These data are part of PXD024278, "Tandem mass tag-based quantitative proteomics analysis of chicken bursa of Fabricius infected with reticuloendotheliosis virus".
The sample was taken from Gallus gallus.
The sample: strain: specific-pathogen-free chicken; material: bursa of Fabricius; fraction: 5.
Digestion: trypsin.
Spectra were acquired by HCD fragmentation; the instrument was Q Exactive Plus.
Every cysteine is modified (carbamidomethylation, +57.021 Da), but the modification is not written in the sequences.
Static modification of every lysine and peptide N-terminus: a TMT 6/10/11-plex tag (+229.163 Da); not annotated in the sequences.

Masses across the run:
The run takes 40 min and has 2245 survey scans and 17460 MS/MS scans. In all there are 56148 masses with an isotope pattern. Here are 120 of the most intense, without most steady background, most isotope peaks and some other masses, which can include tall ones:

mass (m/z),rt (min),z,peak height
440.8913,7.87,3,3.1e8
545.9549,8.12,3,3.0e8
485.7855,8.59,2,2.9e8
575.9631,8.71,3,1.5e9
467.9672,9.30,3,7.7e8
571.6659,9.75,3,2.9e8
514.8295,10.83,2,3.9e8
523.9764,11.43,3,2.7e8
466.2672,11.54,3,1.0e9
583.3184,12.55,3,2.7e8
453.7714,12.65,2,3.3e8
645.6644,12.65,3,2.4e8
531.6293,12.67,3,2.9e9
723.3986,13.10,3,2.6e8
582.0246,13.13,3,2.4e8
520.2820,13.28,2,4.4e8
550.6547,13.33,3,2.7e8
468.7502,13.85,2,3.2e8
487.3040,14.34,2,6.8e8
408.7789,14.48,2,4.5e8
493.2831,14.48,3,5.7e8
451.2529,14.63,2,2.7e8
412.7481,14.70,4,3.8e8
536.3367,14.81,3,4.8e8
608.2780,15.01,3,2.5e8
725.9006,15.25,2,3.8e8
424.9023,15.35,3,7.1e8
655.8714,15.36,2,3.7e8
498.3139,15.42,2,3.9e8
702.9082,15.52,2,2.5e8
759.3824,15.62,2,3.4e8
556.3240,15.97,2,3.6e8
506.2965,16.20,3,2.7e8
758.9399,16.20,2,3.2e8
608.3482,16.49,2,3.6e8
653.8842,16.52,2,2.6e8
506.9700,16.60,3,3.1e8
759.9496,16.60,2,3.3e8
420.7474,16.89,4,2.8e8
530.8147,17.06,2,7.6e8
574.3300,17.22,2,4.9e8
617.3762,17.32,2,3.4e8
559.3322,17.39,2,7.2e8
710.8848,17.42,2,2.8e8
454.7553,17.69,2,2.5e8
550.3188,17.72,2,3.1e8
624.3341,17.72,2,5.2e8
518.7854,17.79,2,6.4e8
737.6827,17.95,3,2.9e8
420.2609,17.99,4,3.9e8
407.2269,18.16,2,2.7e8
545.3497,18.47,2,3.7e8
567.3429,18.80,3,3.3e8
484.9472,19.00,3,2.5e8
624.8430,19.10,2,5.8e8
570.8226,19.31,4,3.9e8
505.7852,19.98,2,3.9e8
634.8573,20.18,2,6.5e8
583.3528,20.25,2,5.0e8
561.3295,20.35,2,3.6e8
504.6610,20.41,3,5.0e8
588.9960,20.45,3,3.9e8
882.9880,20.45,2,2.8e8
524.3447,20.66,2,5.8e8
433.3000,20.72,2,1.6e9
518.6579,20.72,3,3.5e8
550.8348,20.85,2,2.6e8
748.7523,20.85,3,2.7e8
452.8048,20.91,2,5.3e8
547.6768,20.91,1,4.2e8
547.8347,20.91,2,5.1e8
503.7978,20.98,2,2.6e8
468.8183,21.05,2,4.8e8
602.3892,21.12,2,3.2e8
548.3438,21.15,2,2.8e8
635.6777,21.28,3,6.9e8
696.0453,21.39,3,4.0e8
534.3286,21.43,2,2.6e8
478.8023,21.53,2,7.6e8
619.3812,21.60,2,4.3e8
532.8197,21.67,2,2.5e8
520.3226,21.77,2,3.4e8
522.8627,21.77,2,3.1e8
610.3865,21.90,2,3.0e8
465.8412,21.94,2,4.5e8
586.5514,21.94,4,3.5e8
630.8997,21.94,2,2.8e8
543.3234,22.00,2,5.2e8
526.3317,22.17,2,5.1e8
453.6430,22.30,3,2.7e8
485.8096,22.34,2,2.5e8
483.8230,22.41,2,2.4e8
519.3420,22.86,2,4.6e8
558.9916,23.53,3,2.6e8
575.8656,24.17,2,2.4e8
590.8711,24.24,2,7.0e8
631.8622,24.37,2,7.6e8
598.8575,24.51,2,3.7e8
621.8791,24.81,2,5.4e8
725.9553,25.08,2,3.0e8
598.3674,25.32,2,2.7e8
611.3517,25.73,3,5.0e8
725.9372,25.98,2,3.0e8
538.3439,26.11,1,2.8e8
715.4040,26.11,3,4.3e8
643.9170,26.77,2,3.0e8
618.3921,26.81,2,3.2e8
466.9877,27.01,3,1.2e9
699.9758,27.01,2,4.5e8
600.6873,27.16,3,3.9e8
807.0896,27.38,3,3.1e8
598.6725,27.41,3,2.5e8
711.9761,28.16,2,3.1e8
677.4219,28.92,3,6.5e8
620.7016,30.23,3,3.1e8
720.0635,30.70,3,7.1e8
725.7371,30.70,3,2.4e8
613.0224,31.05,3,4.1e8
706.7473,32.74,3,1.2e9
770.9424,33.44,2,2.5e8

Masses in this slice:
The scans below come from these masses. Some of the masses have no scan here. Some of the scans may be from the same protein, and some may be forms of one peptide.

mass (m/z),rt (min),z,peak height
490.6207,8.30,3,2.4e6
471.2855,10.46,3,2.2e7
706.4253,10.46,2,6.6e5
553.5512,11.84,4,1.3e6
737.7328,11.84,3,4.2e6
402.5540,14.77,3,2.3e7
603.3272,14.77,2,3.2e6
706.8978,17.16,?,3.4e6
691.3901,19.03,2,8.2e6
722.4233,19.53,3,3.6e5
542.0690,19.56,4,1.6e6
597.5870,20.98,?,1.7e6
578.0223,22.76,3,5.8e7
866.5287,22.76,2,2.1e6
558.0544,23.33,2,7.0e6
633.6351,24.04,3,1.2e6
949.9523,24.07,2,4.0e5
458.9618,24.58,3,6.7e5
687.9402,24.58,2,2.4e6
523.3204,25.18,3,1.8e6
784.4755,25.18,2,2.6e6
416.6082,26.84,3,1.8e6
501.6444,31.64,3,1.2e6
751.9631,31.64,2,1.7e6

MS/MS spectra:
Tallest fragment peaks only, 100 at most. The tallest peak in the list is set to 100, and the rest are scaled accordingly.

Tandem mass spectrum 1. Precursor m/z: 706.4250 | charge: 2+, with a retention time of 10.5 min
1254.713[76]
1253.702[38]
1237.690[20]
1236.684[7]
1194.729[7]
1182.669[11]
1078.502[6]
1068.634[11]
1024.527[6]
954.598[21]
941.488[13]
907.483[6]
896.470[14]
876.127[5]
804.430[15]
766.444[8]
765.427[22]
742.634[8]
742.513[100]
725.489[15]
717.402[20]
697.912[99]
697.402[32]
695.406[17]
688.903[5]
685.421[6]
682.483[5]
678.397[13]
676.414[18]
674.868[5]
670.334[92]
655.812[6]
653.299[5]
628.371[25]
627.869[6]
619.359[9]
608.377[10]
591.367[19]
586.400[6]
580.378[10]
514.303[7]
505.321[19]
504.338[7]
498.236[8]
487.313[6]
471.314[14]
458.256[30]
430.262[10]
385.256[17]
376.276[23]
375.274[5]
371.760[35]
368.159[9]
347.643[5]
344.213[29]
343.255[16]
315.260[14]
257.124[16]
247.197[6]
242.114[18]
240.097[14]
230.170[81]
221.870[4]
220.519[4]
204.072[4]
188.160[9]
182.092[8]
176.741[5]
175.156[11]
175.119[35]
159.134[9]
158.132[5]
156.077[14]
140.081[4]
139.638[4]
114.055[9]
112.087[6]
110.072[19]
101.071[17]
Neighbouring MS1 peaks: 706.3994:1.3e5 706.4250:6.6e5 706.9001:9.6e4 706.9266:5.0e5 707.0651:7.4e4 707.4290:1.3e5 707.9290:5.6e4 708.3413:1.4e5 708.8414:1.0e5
Suggested sequence: NNPDKPLR (85%)
What each peak is:
ion	m/z
immonium R-NH3	112.087
y1	175.119
tag ion	230.170
b1	344.213
y4^2	371.760
y3	385.256
a2	430.262
b2	458.256
b5^2	514.303
b4	670.334
precursor-NH3^2	697.912
y4-NH3	725.489
y4	742.513
y6	954.598
y7	1068.634

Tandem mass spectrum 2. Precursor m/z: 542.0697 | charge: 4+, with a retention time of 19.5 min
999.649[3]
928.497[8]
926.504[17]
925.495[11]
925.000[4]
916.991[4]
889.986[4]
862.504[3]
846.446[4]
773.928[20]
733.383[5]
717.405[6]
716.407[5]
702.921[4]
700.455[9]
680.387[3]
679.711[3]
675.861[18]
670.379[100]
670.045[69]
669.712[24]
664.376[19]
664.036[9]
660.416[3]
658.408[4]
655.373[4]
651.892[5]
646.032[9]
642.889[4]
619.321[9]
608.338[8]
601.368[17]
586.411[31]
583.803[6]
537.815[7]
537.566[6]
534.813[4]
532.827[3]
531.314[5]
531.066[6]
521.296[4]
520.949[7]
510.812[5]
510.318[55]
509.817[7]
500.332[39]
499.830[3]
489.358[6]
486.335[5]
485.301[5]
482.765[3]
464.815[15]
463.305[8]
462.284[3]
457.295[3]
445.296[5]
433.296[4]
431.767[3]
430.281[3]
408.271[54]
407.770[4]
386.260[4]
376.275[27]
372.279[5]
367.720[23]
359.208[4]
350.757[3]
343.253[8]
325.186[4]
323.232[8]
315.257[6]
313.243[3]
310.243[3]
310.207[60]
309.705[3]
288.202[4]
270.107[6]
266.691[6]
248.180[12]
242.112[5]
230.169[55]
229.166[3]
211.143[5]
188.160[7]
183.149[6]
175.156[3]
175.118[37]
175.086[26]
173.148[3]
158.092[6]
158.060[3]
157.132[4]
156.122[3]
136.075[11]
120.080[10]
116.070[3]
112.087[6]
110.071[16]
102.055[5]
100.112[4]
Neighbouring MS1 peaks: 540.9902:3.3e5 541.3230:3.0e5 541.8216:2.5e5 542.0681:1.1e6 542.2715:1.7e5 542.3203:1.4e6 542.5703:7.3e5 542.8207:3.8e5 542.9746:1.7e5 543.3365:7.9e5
Suggested sequence: IKDLAW(+15.99)TEDSKR (90%)
What each peak is:
ion	m/z
immonium E	102.055
immonium R-NH3	112.087
y1-NH3	158.092
y1	175.118
tag ion	230.169
y2^2	266.691
y3^2	310.207
a1	315.257
b1	343.253
b2^2	350.757
y4-NH3^2	359.208
y4^2	367.720
b3^2	408.271
b4^2	464.815
y6^2	482.765
b5^2	500.332
precursor-H2O^4	537.566
precursor-NH3^4	537.815
y7^2	583.803
b6^2	601.368
y11^3	608.338
y8^2	619.321
b7-H2O^2	642.889
b7^2	651.892
y9^2	675.861
b8^2	716.407
y4-NH3	717.405
b9^2	773.928
y5-NH3	846.446
b5	999.649

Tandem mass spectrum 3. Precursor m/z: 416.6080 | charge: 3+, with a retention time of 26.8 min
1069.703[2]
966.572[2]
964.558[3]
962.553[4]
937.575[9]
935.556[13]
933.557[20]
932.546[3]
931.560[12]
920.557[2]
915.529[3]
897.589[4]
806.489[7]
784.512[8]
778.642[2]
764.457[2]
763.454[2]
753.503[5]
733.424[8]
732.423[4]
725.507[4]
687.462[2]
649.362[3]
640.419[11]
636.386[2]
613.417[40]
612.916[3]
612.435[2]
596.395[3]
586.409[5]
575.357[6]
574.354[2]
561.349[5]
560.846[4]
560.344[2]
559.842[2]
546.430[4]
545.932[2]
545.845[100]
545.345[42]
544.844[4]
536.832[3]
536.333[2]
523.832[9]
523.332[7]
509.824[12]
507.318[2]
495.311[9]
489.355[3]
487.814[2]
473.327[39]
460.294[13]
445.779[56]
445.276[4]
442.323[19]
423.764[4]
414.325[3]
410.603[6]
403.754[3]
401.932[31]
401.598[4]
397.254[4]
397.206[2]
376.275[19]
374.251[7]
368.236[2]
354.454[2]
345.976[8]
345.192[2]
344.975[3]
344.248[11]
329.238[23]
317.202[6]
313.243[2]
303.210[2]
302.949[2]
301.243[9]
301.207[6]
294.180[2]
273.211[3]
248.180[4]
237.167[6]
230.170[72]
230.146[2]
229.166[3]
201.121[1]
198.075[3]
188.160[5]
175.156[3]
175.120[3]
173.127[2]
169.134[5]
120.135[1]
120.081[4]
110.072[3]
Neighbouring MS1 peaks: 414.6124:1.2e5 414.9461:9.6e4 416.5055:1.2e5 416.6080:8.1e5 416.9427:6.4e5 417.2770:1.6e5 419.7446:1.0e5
Suggested sequence: VLLGYPK (40%)
What each peak is:
ion	m/z
tag ion	230.170
y2^2	237.167
a1	301.243
b1	329.238
y1	376.275
y5^2	403.754
precursor-H2O^3	410.603
a2	414.325
b2	442.323
y6^2	460.294
y2	473.327
b4	612.435
y3	636.386
y5	806.489

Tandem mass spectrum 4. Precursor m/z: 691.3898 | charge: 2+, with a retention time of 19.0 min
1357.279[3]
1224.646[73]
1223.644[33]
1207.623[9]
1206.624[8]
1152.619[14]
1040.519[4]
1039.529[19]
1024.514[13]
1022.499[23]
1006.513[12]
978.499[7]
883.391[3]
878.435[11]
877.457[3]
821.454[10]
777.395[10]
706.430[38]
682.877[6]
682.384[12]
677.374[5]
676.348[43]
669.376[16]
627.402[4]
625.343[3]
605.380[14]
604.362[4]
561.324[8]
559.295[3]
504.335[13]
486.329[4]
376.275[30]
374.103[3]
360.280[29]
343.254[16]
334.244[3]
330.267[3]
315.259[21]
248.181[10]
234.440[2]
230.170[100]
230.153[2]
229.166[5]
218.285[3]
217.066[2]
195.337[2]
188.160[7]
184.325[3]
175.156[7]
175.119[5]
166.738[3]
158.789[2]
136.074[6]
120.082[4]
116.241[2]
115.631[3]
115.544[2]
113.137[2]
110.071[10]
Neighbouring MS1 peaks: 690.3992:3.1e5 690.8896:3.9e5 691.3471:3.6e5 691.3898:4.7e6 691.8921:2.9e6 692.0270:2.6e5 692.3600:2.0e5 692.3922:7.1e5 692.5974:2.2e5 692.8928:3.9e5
Suggested sequence: IW(+31.99)DTTQK (90%)
What each peak is:
ion	m/z
tag ion	230.170
a1	315.259
b1	343.254
y1	376.275
y2	504.335
b2	561.324
y3	605.380
b3	676.348
precursor-H2O^2	682.384
precursor-NH3^2	682.877
y4	706.430
b4	777.395
y5	821.454
b5	878.435
b6	1006.513
y6-NH3	1022.499
y6	1039.529

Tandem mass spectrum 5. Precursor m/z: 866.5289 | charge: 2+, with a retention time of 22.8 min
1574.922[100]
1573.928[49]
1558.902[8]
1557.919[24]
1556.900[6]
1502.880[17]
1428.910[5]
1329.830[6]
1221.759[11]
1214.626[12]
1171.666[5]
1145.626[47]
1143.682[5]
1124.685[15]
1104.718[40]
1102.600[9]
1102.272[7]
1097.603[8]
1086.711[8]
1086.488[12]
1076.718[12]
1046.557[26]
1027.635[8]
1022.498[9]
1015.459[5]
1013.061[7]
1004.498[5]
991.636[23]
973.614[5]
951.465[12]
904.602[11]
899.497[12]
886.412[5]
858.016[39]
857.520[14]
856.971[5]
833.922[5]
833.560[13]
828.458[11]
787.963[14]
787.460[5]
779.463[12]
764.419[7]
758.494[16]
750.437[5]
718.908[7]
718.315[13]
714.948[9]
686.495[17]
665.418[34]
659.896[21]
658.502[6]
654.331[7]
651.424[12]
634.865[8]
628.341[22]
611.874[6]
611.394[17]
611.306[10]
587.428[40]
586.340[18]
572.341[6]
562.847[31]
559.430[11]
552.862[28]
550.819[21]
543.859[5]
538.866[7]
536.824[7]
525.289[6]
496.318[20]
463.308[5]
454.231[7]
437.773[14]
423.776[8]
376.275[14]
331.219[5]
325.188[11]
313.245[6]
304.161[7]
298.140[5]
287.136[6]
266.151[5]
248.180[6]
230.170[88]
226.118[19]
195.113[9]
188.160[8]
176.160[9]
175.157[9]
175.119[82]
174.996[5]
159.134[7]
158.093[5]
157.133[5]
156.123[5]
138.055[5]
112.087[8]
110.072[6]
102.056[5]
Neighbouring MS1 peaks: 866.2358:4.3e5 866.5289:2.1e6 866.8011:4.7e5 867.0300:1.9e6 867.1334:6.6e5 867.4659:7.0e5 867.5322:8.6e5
Suggested sequence: KVFASLPQVER (99%)
What each peak is:
ion	m/z
immonium E	102.056
immonium R-NH3	112.087
y1-NH3	158.093
y1	175.119
internal-PQ	226.118
tag ion	230.170
y2-NH3	287.136
y2	304.161
internal-PQV	325.188
internal-PQVE	454.231
b5^2	496.318
b6-H2O^2	543.859
b6^2	552.862
a1	559.430
b1	587.428
y5-NH3	611.306
y5	628.341
a2	658.502
b8^2	665.418
b2	686.495
b9^2	714.948
b10^2	779.463
y7	828.458
b3	833.560
precursor-H2O^2	857.520
precursor-NH3^2	858.016
y8	899.497
b4	904.602
b5-H2O	973.614
b5	991.636
y9	1046.557
a6	1076.718
b6-H2O	1086.711
b6	1104.718
y10	1145.626
b8	1329.830
b9	1428.910
b10	1557.919

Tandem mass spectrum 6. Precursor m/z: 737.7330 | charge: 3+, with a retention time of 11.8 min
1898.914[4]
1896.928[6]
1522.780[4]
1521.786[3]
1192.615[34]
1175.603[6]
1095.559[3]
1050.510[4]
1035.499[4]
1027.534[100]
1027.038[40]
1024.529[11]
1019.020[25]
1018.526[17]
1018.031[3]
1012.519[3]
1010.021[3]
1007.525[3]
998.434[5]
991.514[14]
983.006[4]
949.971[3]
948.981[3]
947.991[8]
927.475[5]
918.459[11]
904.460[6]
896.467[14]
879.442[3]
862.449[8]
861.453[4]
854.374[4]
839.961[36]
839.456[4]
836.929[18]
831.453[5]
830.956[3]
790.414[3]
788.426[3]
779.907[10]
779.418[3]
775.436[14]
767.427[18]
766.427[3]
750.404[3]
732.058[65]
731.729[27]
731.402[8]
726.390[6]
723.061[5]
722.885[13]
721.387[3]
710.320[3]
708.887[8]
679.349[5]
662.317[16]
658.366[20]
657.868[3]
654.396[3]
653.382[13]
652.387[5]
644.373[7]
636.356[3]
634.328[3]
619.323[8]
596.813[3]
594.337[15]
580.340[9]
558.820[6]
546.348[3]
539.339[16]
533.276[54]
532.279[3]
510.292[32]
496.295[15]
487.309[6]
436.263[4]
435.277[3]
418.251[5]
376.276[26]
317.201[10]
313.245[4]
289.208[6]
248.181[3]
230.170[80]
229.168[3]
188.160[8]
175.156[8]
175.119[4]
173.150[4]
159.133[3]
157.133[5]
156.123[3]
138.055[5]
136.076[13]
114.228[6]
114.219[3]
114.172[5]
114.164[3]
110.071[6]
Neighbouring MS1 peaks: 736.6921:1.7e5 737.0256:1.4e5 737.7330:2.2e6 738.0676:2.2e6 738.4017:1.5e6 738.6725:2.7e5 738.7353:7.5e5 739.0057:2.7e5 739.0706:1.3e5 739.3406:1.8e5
Suggested sequence: STDEKPAQENNYK (99%)
What each peak is:
ion	m/z
immonium Y	136.076
tag ion	230.170
a1	289.208
b1	317.201
y1	376.276
b2	418.251
internal-EK	487.309
b5^2	510.292
b3	533.276
y2	539.339
b6^2	558.820
b7^2	594.337
y8^2	596.813
a4	634.328
y3-NH3	636.356
y3	653.382
b8^2	658.366
b4	662.317
b9^2	722.885
precursor-H2O^3	731.729
precursor-NH3^3	732.058
y4-NH3	750.404
y9-H2O^2	766.427
y4	767.427
y9^2	775.436
b10^2	779.907
y10-H2O^2	830.956
y10-NH3^2	831.453
b11^2	836.929
y10^2	839.961
y5-NH3	879.442
y5	896.467
b12^2	918.459
y12^2	947.991
y6	1024.529
y7	1095.559
y8-NH3	1175.603
y8	1192.615

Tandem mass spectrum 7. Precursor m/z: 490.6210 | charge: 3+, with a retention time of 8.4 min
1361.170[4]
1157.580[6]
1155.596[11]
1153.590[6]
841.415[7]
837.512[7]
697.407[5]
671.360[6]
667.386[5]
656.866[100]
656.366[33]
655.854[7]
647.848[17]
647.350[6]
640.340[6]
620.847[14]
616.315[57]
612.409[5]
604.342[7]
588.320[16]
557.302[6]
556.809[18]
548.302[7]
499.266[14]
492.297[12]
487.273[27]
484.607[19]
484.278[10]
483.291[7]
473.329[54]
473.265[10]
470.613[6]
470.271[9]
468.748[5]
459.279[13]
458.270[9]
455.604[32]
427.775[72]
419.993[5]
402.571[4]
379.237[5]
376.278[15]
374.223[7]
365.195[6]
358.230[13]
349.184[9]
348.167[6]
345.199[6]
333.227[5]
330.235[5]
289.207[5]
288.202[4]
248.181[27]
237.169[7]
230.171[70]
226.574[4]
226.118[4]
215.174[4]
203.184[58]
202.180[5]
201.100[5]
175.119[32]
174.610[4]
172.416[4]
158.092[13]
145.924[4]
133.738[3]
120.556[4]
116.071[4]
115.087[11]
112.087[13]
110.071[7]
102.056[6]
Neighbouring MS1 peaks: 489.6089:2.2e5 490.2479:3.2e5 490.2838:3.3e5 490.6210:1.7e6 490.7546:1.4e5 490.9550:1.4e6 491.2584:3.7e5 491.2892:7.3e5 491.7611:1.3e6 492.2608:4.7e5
Suggested sequence: QEEPQRPK (99%)
What each peak is:
ion	m/z
immonium E	102.056
immonium R-NH3	112.087
tag ion	230.171
y2^2	237.169
a1	330.235
b1	358.230
y1	376.278
y5^2	427.775
a2	459.279
y2	473.329
y6-H2O^2	483.291
b2	487.273
y6^2	492.297
b6^2	499.266
y7-NH3^2	548.302
a3	588.320
y3-NH3	612.409
b3	616.315
y5-NH3	837.512

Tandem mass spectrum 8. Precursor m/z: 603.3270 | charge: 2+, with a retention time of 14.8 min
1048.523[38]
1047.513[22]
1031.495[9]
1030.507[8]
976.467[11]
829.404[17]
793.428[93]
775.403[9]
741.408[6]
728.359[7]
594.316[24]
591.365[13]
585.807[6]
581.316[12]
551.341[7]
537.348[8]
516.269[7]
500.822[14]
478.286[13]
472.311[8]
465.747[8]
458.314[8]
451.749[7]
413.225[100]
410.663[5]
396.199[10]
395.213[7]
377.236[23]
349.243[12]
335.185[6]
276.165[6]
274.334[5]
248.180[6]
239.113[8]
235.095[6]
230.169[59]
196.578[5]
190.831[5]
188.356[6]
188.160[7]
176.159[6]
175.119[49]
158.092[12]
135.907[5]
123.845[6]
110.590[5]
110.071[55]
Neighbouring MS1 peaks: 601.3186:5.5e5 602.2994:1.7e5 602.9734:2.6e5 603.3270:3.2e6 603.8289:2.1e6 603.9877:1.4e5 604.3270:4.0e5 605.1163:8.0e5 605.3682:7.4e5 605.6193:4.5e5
Suggested sequence: FTLSDHTR (99%)
What each peak is:
ion	m/z
immonium H	110.071
y1-NH3	158.092
y1	175.119
tag ion	230.169
internal-HT	239.113
y2	276.165
a1	349.243
b1	377.236
y3-H2O	395.213
y3-NH3	396.199
y3	413.225
b6^2	465.747
b2	478.286
b7^2	516.269
b3	591.365
precursor-H2O^2	594.316
y6	728.359
b5-H2O	775.403
b5	793.428
y7	829.404

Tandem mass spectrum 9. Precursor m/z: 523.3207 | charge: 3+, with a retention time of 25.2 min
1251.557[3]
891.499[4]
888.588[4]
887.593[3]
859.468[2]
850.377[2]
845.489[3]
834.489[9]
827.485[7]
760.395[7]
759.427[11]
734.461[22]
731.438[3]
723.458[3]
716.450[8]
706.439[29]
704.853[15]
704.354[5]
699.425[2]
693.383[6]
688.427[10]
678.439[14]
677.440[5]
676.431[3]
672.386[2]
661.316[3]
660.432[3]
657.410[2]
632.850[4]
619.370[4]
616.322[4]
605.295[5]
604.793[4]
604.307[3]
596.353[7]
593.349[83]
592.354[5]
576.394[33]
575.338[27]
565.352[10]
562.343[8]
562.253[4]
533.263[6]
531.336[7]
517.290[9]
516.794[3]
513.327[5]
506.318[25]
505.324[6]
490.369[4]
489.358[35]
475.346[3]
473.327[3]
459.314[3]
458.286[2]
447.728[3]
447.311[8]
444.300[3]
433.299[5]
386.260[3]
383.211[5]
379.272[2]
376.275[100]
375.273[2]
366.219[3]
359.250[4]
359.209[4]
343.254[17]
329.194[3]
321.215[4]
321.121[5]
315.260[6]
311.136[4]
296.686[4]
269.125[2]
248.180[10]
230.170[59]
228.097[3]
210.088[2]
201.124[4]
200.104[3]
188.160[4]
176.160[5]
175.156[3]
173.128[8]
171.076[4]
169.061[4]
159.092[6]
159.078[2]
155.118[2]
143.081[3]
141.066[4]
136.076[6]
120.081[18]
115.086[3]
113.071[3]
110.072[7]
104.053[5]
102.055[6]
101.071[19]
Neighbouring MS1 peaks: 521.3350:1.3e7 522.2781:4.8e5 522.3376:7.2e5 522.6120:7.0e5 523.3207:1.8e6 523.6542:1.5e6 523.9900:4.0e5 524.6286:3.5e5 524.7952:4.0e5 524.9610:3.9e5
Suggested sequence: LYSIQGTSLK (99%)
What each peak is:
ion	m/z
immonium Q	101.071
immonium Y	136.076
internal-SI-CO	173.128
internal-SI	201.124
tag ion	230.170
a1	315.260
b1	343.254
y1-NH3	359.250
y1	376.275
y2	489.358
b2	506.318
a3	565.352
b3-H2O	575.338
y3	576.394
b3	593.349
y4	677.440
a4	678.439
b4-H2O	688.427
b4	706.439
y5-H2O	716.450
y5	734.461
b5	834.489
y6-NH3	845.489

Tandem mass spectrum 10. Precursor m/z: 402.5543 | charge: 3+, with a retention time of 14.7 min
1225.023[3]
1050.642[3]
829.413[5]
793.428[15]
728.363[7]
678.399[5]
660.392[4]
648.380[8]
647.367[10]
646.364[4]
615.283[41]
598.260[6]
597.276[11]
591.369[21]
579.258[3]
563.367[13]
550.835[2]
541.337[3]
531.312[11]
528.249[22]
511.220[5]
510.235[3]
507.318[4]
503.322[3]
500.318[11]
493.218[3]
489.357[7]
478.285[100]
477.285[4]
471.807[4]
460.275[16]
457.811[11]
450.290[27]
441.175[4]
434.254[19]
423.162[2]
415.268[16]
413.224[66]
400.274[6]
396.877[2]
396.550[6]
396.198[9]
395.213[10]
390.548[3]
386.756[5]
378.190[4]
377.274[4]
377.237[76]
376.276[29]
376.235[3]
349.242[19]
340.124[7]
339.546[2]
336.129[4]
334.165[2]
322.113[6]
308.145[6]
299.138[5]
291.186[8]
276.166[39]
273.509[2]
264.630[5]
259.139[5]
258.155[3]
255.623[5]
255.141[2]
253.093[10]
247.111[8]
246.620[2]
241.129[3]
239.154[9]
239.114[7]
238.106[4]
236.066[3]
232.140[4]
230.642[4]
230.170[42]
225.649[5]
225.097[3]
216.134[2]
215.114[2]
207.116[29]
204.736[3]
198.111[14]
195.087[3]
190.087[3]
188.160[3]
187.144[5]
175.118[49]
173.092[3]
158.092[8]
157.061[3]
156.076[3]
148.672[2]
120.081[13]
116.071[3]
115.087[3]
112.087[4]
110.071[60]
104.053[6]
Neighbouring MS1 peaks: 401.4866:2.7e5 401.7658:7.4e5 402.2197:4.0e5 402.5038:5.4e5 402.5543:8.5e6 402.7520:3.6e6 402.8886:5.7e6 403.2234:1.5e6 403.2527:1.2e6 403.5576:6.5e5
Same neutral mass as scan 8, at another charge and at about the same time. Shared peaks include that scan's b2, b3, b5, y1, y2, y3, y6 and y7.
Suggested sequence: FTLSDHTR (99%)
What each peak is:
ion	m/z
immonium H	110.071
immonium R-NH3	112.087
immonium F	120.081
y1-NH3	158.092
y1	175.118
y3-H2O^2	198.111
y3^2	207.116
internal-DH-CO	225.097
tag ion	230.170
internal-HT	239.114
internal-DH	253.093
y4-H2O^2	255.623
y2-H2O	258.155
y2-NH3	259.139
y4^2	264.630
y2	276.166
y5-H2O^2	299.138
y5^2	308.145
internal-SDH-H2O	322.113
internal-SDH	340.124
a1	349.242
b1	377.237
y3-H2O	395.213
y3-NH3	396.198
precursor-H2O^3	396.550
precursor-NH3^3	396.877
y3	413.224
internal-SDHT	441.175
a2	450.290
b2-H2O	460.275
b2	478.285
y4-H2O	510.235
y4-NH3	511.220
y4	528.249
a3	563.367
b3	591.369
y5-H2O	597.276
y5-NH3	598.260
y5	615.283
b4-H2O	660.392
b4	678.399
y6	728.363
b5	793.428
y7	829.413

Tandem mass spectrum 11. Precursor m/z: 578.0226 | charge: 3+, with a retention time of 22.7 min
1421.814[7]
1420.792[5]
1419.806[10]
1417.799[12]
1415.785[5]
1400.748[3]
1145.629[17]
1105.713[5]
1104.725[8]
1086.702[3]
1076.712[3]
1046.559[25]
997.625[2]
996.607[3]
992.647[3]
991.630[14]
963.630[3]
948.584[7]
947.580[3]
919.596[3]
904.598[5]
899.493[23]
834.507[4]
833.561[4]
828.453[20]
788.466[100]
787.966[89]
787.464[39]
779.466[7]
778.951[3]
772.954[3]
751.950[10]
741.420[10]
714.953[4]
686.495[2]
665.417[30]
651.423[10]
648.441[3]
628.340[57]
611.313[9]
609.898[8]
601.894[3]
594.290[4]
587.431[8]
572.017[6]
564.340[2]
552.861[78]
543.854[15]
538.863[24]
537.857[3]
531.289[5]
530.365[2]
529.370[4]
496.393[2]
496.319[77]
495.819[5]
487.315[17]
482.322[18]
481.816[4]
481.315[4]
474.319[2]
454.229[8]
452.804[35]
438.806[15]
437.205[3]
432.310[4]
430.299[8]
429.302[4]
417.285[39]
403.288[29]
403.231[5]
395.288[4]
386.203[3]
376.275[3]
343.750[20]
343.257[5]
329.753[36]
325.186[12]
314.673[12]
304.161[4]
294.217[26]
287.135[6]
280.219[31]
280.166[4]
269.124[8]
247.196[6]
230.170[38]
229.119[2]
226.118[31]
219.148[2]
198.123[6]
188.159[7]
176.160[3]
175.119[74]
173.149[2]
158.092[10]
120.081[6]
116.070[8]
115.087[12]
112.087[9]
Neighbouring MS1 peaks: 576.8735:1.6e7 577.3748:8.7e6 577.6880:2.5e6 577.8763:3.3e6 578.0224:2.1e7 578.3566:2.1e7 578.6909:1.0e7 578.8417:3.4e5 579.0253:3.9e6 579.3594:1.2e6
The same neutral mass as scan 5, at another charge and at about the same time. Shared peaks include that scan's b10^2, y1, y2, y5, y7, y8, y9 and y10.
Suggested sequence: KVFASLPQVER (99%)
What each peak is:
ion	m/z
immonium R-NH3	112.087
immonium F	120.081
y1-NH3	158.092
y1	175.119
internal-PQ-CO	198.123
internal-PQ	226.118
internal-VE	229.119
tag ion	230.170
y2-NH3	287.135
b1^2	294.217
y2	304.161
y5^2	314.673
internal-PQV	325.186
b2^2	343.750
y3-NH3	386.203
y3	403.231
b3^2	417.285
b4^2	452.804
internal-PQVE	454.229
b5-H2O^2	487.315
b5^2	496.319
y4	531.289
b6-H2O^2	543.854
b6^2	552.861
precursor-H2O^3	572.017
b1	587.431
y5-NH3	611.313
y5	628.340
b8^2	665.417
b2	686.495
b9^2	714.953
y6	741.420
b10^2	779.466
y7	828.453
b3	833.561
y8	899.493
b4	904.598
a5	963.630
b5	991.630
y9	1046.559
b6-H2O	1086.702
b6	1104.725
y10	1145.629

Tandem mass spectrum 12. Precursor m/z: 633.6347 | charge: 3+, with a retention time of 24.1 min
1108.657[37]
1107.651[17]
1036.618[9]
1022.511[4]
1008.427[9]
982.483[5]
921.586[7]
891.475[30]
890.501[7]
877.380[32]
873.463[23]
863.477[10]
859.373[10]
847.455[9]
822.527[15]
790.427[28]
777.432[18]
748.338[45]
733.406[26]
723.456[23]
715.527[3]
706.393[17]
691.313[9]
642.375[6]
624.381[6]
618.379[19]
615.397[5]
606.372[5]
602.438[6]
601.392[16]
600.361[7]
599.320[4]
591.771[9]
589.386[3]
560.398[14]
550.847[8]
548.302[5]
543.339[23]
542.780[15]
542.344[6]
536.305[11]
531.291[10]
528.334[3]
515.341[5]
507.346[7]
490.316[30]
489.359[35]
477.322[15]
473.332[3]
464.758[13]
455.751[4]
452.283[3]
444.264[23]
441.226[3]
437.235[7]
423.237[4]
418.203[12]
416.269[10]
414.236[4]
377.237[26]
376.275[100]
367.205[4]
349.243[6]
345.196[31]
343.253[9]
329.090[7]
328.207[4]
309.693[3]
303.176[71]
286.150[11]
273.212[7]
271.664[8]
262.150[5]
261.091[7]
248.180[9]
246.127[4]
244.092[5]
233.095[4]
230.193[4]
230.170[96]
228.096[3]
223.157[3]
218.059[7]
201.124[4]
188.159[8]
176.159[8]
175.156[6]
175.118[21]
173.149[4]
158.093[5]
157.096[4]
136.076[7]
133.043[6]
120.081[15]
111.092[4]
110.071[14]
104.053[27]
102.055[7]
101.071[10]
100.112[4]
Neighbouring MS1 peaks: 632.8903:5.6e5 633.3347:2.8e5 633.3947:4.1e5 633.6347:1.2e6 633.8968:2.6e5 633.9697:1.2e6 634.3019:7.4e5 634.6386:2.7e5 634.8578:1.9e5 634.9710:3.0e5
Suggested sequence: FLQDGTMEGCLDQR (99%)
What each peak is:
ion	m/z
immonium Q	101.071
immonium E	102.055
immonium M	104.053
immonium F	120.081
immonium C(cam)	133.043
y1-NH3	158.093
y1	175.118
tag ion	230.170
y2-NH3	286.150
y2	303.176
a1	349.243
b1	377.237
y3	418.203
b2	490.316
y4	531.291
b3	618.379
y5	691.313
b4	733.406
y6	748.338
b5	790.427
y7-H2O	859.373
a6	863.477
b6-H2O	873.463
y7	877.380
b6	891.475
y8	1008.427
b7	1022.511

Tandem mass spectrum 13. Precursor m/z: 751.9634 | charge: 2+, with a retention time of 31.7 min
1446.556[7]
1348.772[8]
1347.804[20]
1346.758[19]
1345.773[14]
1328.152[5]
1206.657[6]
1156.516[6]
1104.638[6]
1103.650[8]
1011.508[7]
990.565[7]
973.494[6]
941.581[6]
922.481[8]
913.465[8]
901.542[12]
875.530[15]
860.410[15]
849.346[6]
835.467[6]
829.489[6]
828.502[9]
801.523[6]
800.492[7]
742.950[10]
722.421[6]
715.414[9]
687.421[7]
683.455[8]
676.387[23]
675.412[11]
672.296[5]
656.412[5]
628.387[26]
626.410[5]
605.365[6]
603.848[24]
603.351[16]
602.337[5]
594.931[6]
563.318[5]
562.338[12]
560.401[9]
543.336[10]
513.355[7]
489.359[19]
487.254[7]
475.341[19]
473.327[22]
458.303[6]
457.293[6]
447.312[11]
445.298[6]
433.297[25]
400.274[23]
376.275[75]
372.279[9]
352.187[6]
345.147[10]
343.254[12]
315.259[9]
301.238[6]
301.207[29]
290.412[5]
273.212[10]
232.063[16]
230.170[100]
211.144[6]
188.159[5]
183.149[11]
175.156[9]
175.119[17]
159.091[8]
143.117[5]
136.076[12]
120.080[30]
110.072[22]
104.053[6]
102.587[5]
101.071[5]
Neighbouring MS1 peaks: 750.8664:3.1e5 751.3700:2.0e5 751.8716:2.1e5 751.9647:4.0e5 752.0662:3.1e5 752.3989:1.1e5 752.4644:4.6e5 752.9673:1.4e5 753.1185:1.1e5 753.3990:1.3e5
Suggested sequence: AVLDSLLEGK (99%)
What each peak is:
ion	m/z
tag ion	230.170
a1	273.212
b1	301.207
a2	372.279
y1	376.275
b2	400.274
y2	433.297
b3	513.355
y3	562.338
b4	628.387
y4	675.412
a5	687.421
b5	715.414
precursor-H2O^2	742.950
b6	828.502
y6	875.530
b7	941.581
y7	990.565
y8	1103.650

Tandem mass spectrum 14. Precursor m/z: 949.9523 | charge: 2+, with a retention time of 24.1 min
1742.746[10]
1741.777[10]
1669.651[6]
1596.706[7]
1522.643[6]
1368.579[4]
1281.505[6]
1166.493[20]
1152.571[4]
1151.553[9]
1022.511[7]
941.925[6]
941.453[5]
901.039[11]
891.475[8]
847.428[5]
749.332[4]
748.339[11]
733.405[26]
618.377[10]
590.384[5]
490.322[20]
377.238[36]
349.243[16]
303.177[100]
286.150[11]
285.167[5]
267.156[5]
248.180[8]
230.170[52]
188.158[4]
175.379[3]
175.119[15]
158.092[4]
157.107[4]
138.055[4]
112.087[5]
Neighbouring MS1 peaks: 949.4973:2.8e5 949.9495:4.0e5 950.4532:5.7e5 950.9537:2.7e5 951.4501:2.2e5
Same neutral mass as scan 12, at another charge and at about the same time. Shared peaks include that scan's b2, b3, b4, b6, b7, y1, y2 and y6.
Suggested sequence: FLQDGTMEGCLDQR (99%)
What each peak is:
ion	m/z
immonium R-NH3	112.087
y1-H2O	157.107
y1-NH3	158.092
y1	175.119
tag ion	230.170
y2-H2O	285.167
y2-NH3	286.150
y2	303.177
a1	349.243
b1	377.238
b2	490.322
a3	590.384
b3	618.377
b4	733.405
y6	748.339
b6	891.475
b7	1022.511
b8	1151.553
y10	1166.493
y11	1281.505
y13	1522.643
b12	1596.706

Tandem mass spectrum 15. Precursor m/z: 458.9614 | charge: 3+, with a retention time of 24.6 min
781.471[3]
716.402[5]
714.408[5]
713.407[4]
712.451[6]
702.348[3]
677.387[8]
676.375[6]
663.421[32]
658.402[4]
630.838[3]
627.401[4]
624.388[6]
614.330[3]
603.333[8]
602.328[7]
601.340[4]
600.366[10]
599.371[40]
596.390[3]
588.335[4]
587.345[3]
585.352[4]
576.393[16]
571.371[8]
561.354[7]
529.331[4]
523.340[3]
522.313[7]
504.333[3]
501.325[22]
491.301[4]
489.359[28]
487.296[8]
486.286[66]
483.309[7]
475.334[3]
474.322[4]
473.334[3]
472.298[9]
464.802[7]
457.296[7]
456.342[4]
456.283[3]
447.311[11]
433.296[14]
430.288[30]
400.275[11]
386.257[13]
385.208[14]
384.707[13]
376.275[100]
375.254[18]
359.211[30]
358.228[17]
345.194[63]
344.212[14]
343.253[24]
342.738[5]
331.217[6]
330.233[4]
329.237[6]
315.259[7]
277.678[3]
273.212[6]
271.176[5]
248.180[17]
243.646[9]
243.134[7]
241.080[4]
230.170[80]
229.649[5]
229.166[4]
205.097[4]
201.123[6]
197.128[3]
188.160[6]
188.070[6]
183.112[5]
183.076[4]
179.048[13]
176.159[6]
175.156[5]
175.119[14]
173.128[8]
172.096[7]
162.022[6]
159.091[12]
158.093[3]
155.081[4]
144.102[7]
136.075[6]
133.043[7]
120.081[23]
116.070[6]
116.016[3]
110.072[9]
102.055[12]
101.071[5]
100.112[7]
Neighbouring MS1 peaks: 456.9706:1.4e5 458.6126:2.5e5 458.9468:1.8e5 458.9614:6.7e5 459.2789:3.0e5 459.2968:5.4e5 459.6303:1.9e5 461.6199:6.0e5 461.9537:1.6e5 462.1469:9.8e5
Suggested sequence: QQLLSSLK (95%)
What each peak is:
ion	m/z
immonium Q	101.071
tag ion	230.170
a1	330.233
b1	358.228
y1	376.275
b2	486.286
y2	489.359
a3	571.371
y3	576.393
b3	599.371
y4	663.421
b4	712.451
b5-H2O	781.471

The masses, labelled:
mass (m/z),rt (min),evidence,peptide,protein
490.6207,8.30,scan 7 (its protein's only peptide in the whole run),QEEPQRPK,MKRN1 (rests on one peptide)
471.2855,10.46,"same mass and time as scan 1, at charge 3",NNPDKPLR,WDR1
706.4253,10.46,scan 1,NNPDKPLR,WDR1
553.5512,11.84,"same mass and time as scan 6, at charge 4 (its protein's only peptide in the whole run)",STDEKPAQENNYK,SLC20A2 (rests on one peptide)
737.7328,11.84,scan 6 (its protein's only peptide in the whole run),STDEKPAQENNYK,SLC20A2 (rests on one peptide)
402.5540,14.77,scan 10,FTLSDHTR,WDR1
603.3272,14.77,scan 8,FTLSDHTR,WDR1
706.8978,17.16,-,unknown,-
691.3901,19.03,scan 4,IW(+31.99)DTTQK,WDR1
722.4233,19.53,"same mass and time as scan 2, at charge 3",IKDLAW(+15.99)TEDSKR,WDR1
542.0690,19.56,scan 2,IKDLAW(+15.99)TEDSKR,WDR1
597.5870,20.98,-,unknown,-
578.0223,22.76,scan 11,KVFASLPQVER,WDR1
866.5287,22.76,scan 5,KVFASLPQVER,WDR1
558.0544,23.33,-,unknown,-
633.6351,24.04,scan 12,FLQDGTMEGCLDQR,C2CD5
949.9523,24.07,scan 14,FLQDGTMEGCLDQR,C2CD5
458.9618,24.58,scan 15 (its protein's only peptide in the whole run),QQLLSSLK,ANAPC2 (rests on one peptide)
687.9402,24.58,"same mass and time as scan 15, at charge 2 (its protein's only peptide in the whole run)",QQLLSSLK,ANAPC2 (rests on one peptide)
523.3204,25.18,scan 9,LYSIQGTSLK,WDR1
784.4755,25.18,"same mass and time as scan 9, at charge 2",LYSIQGTSLK,WDR1
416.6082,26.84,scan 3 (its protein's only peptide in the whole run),VLLGYPK (only a guess),"MMP27, if the peptide is right (rests on one peptide)"
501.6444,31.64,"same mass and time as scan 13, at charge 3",AVLDSLLEGK,MAP1B
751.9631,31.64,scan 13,AVLDSLLEGK,MAP1B

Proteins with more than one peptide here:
- Scans 1, 2, 4, 5, 8, 9, 10 and 11: 6 peptides of WD repeat-containing protein 1 (WDR1, O93277). These scans cover residues 9-19, 86-92, 107-118, 185-192, 309-316 and 473-482 of its 609 residues.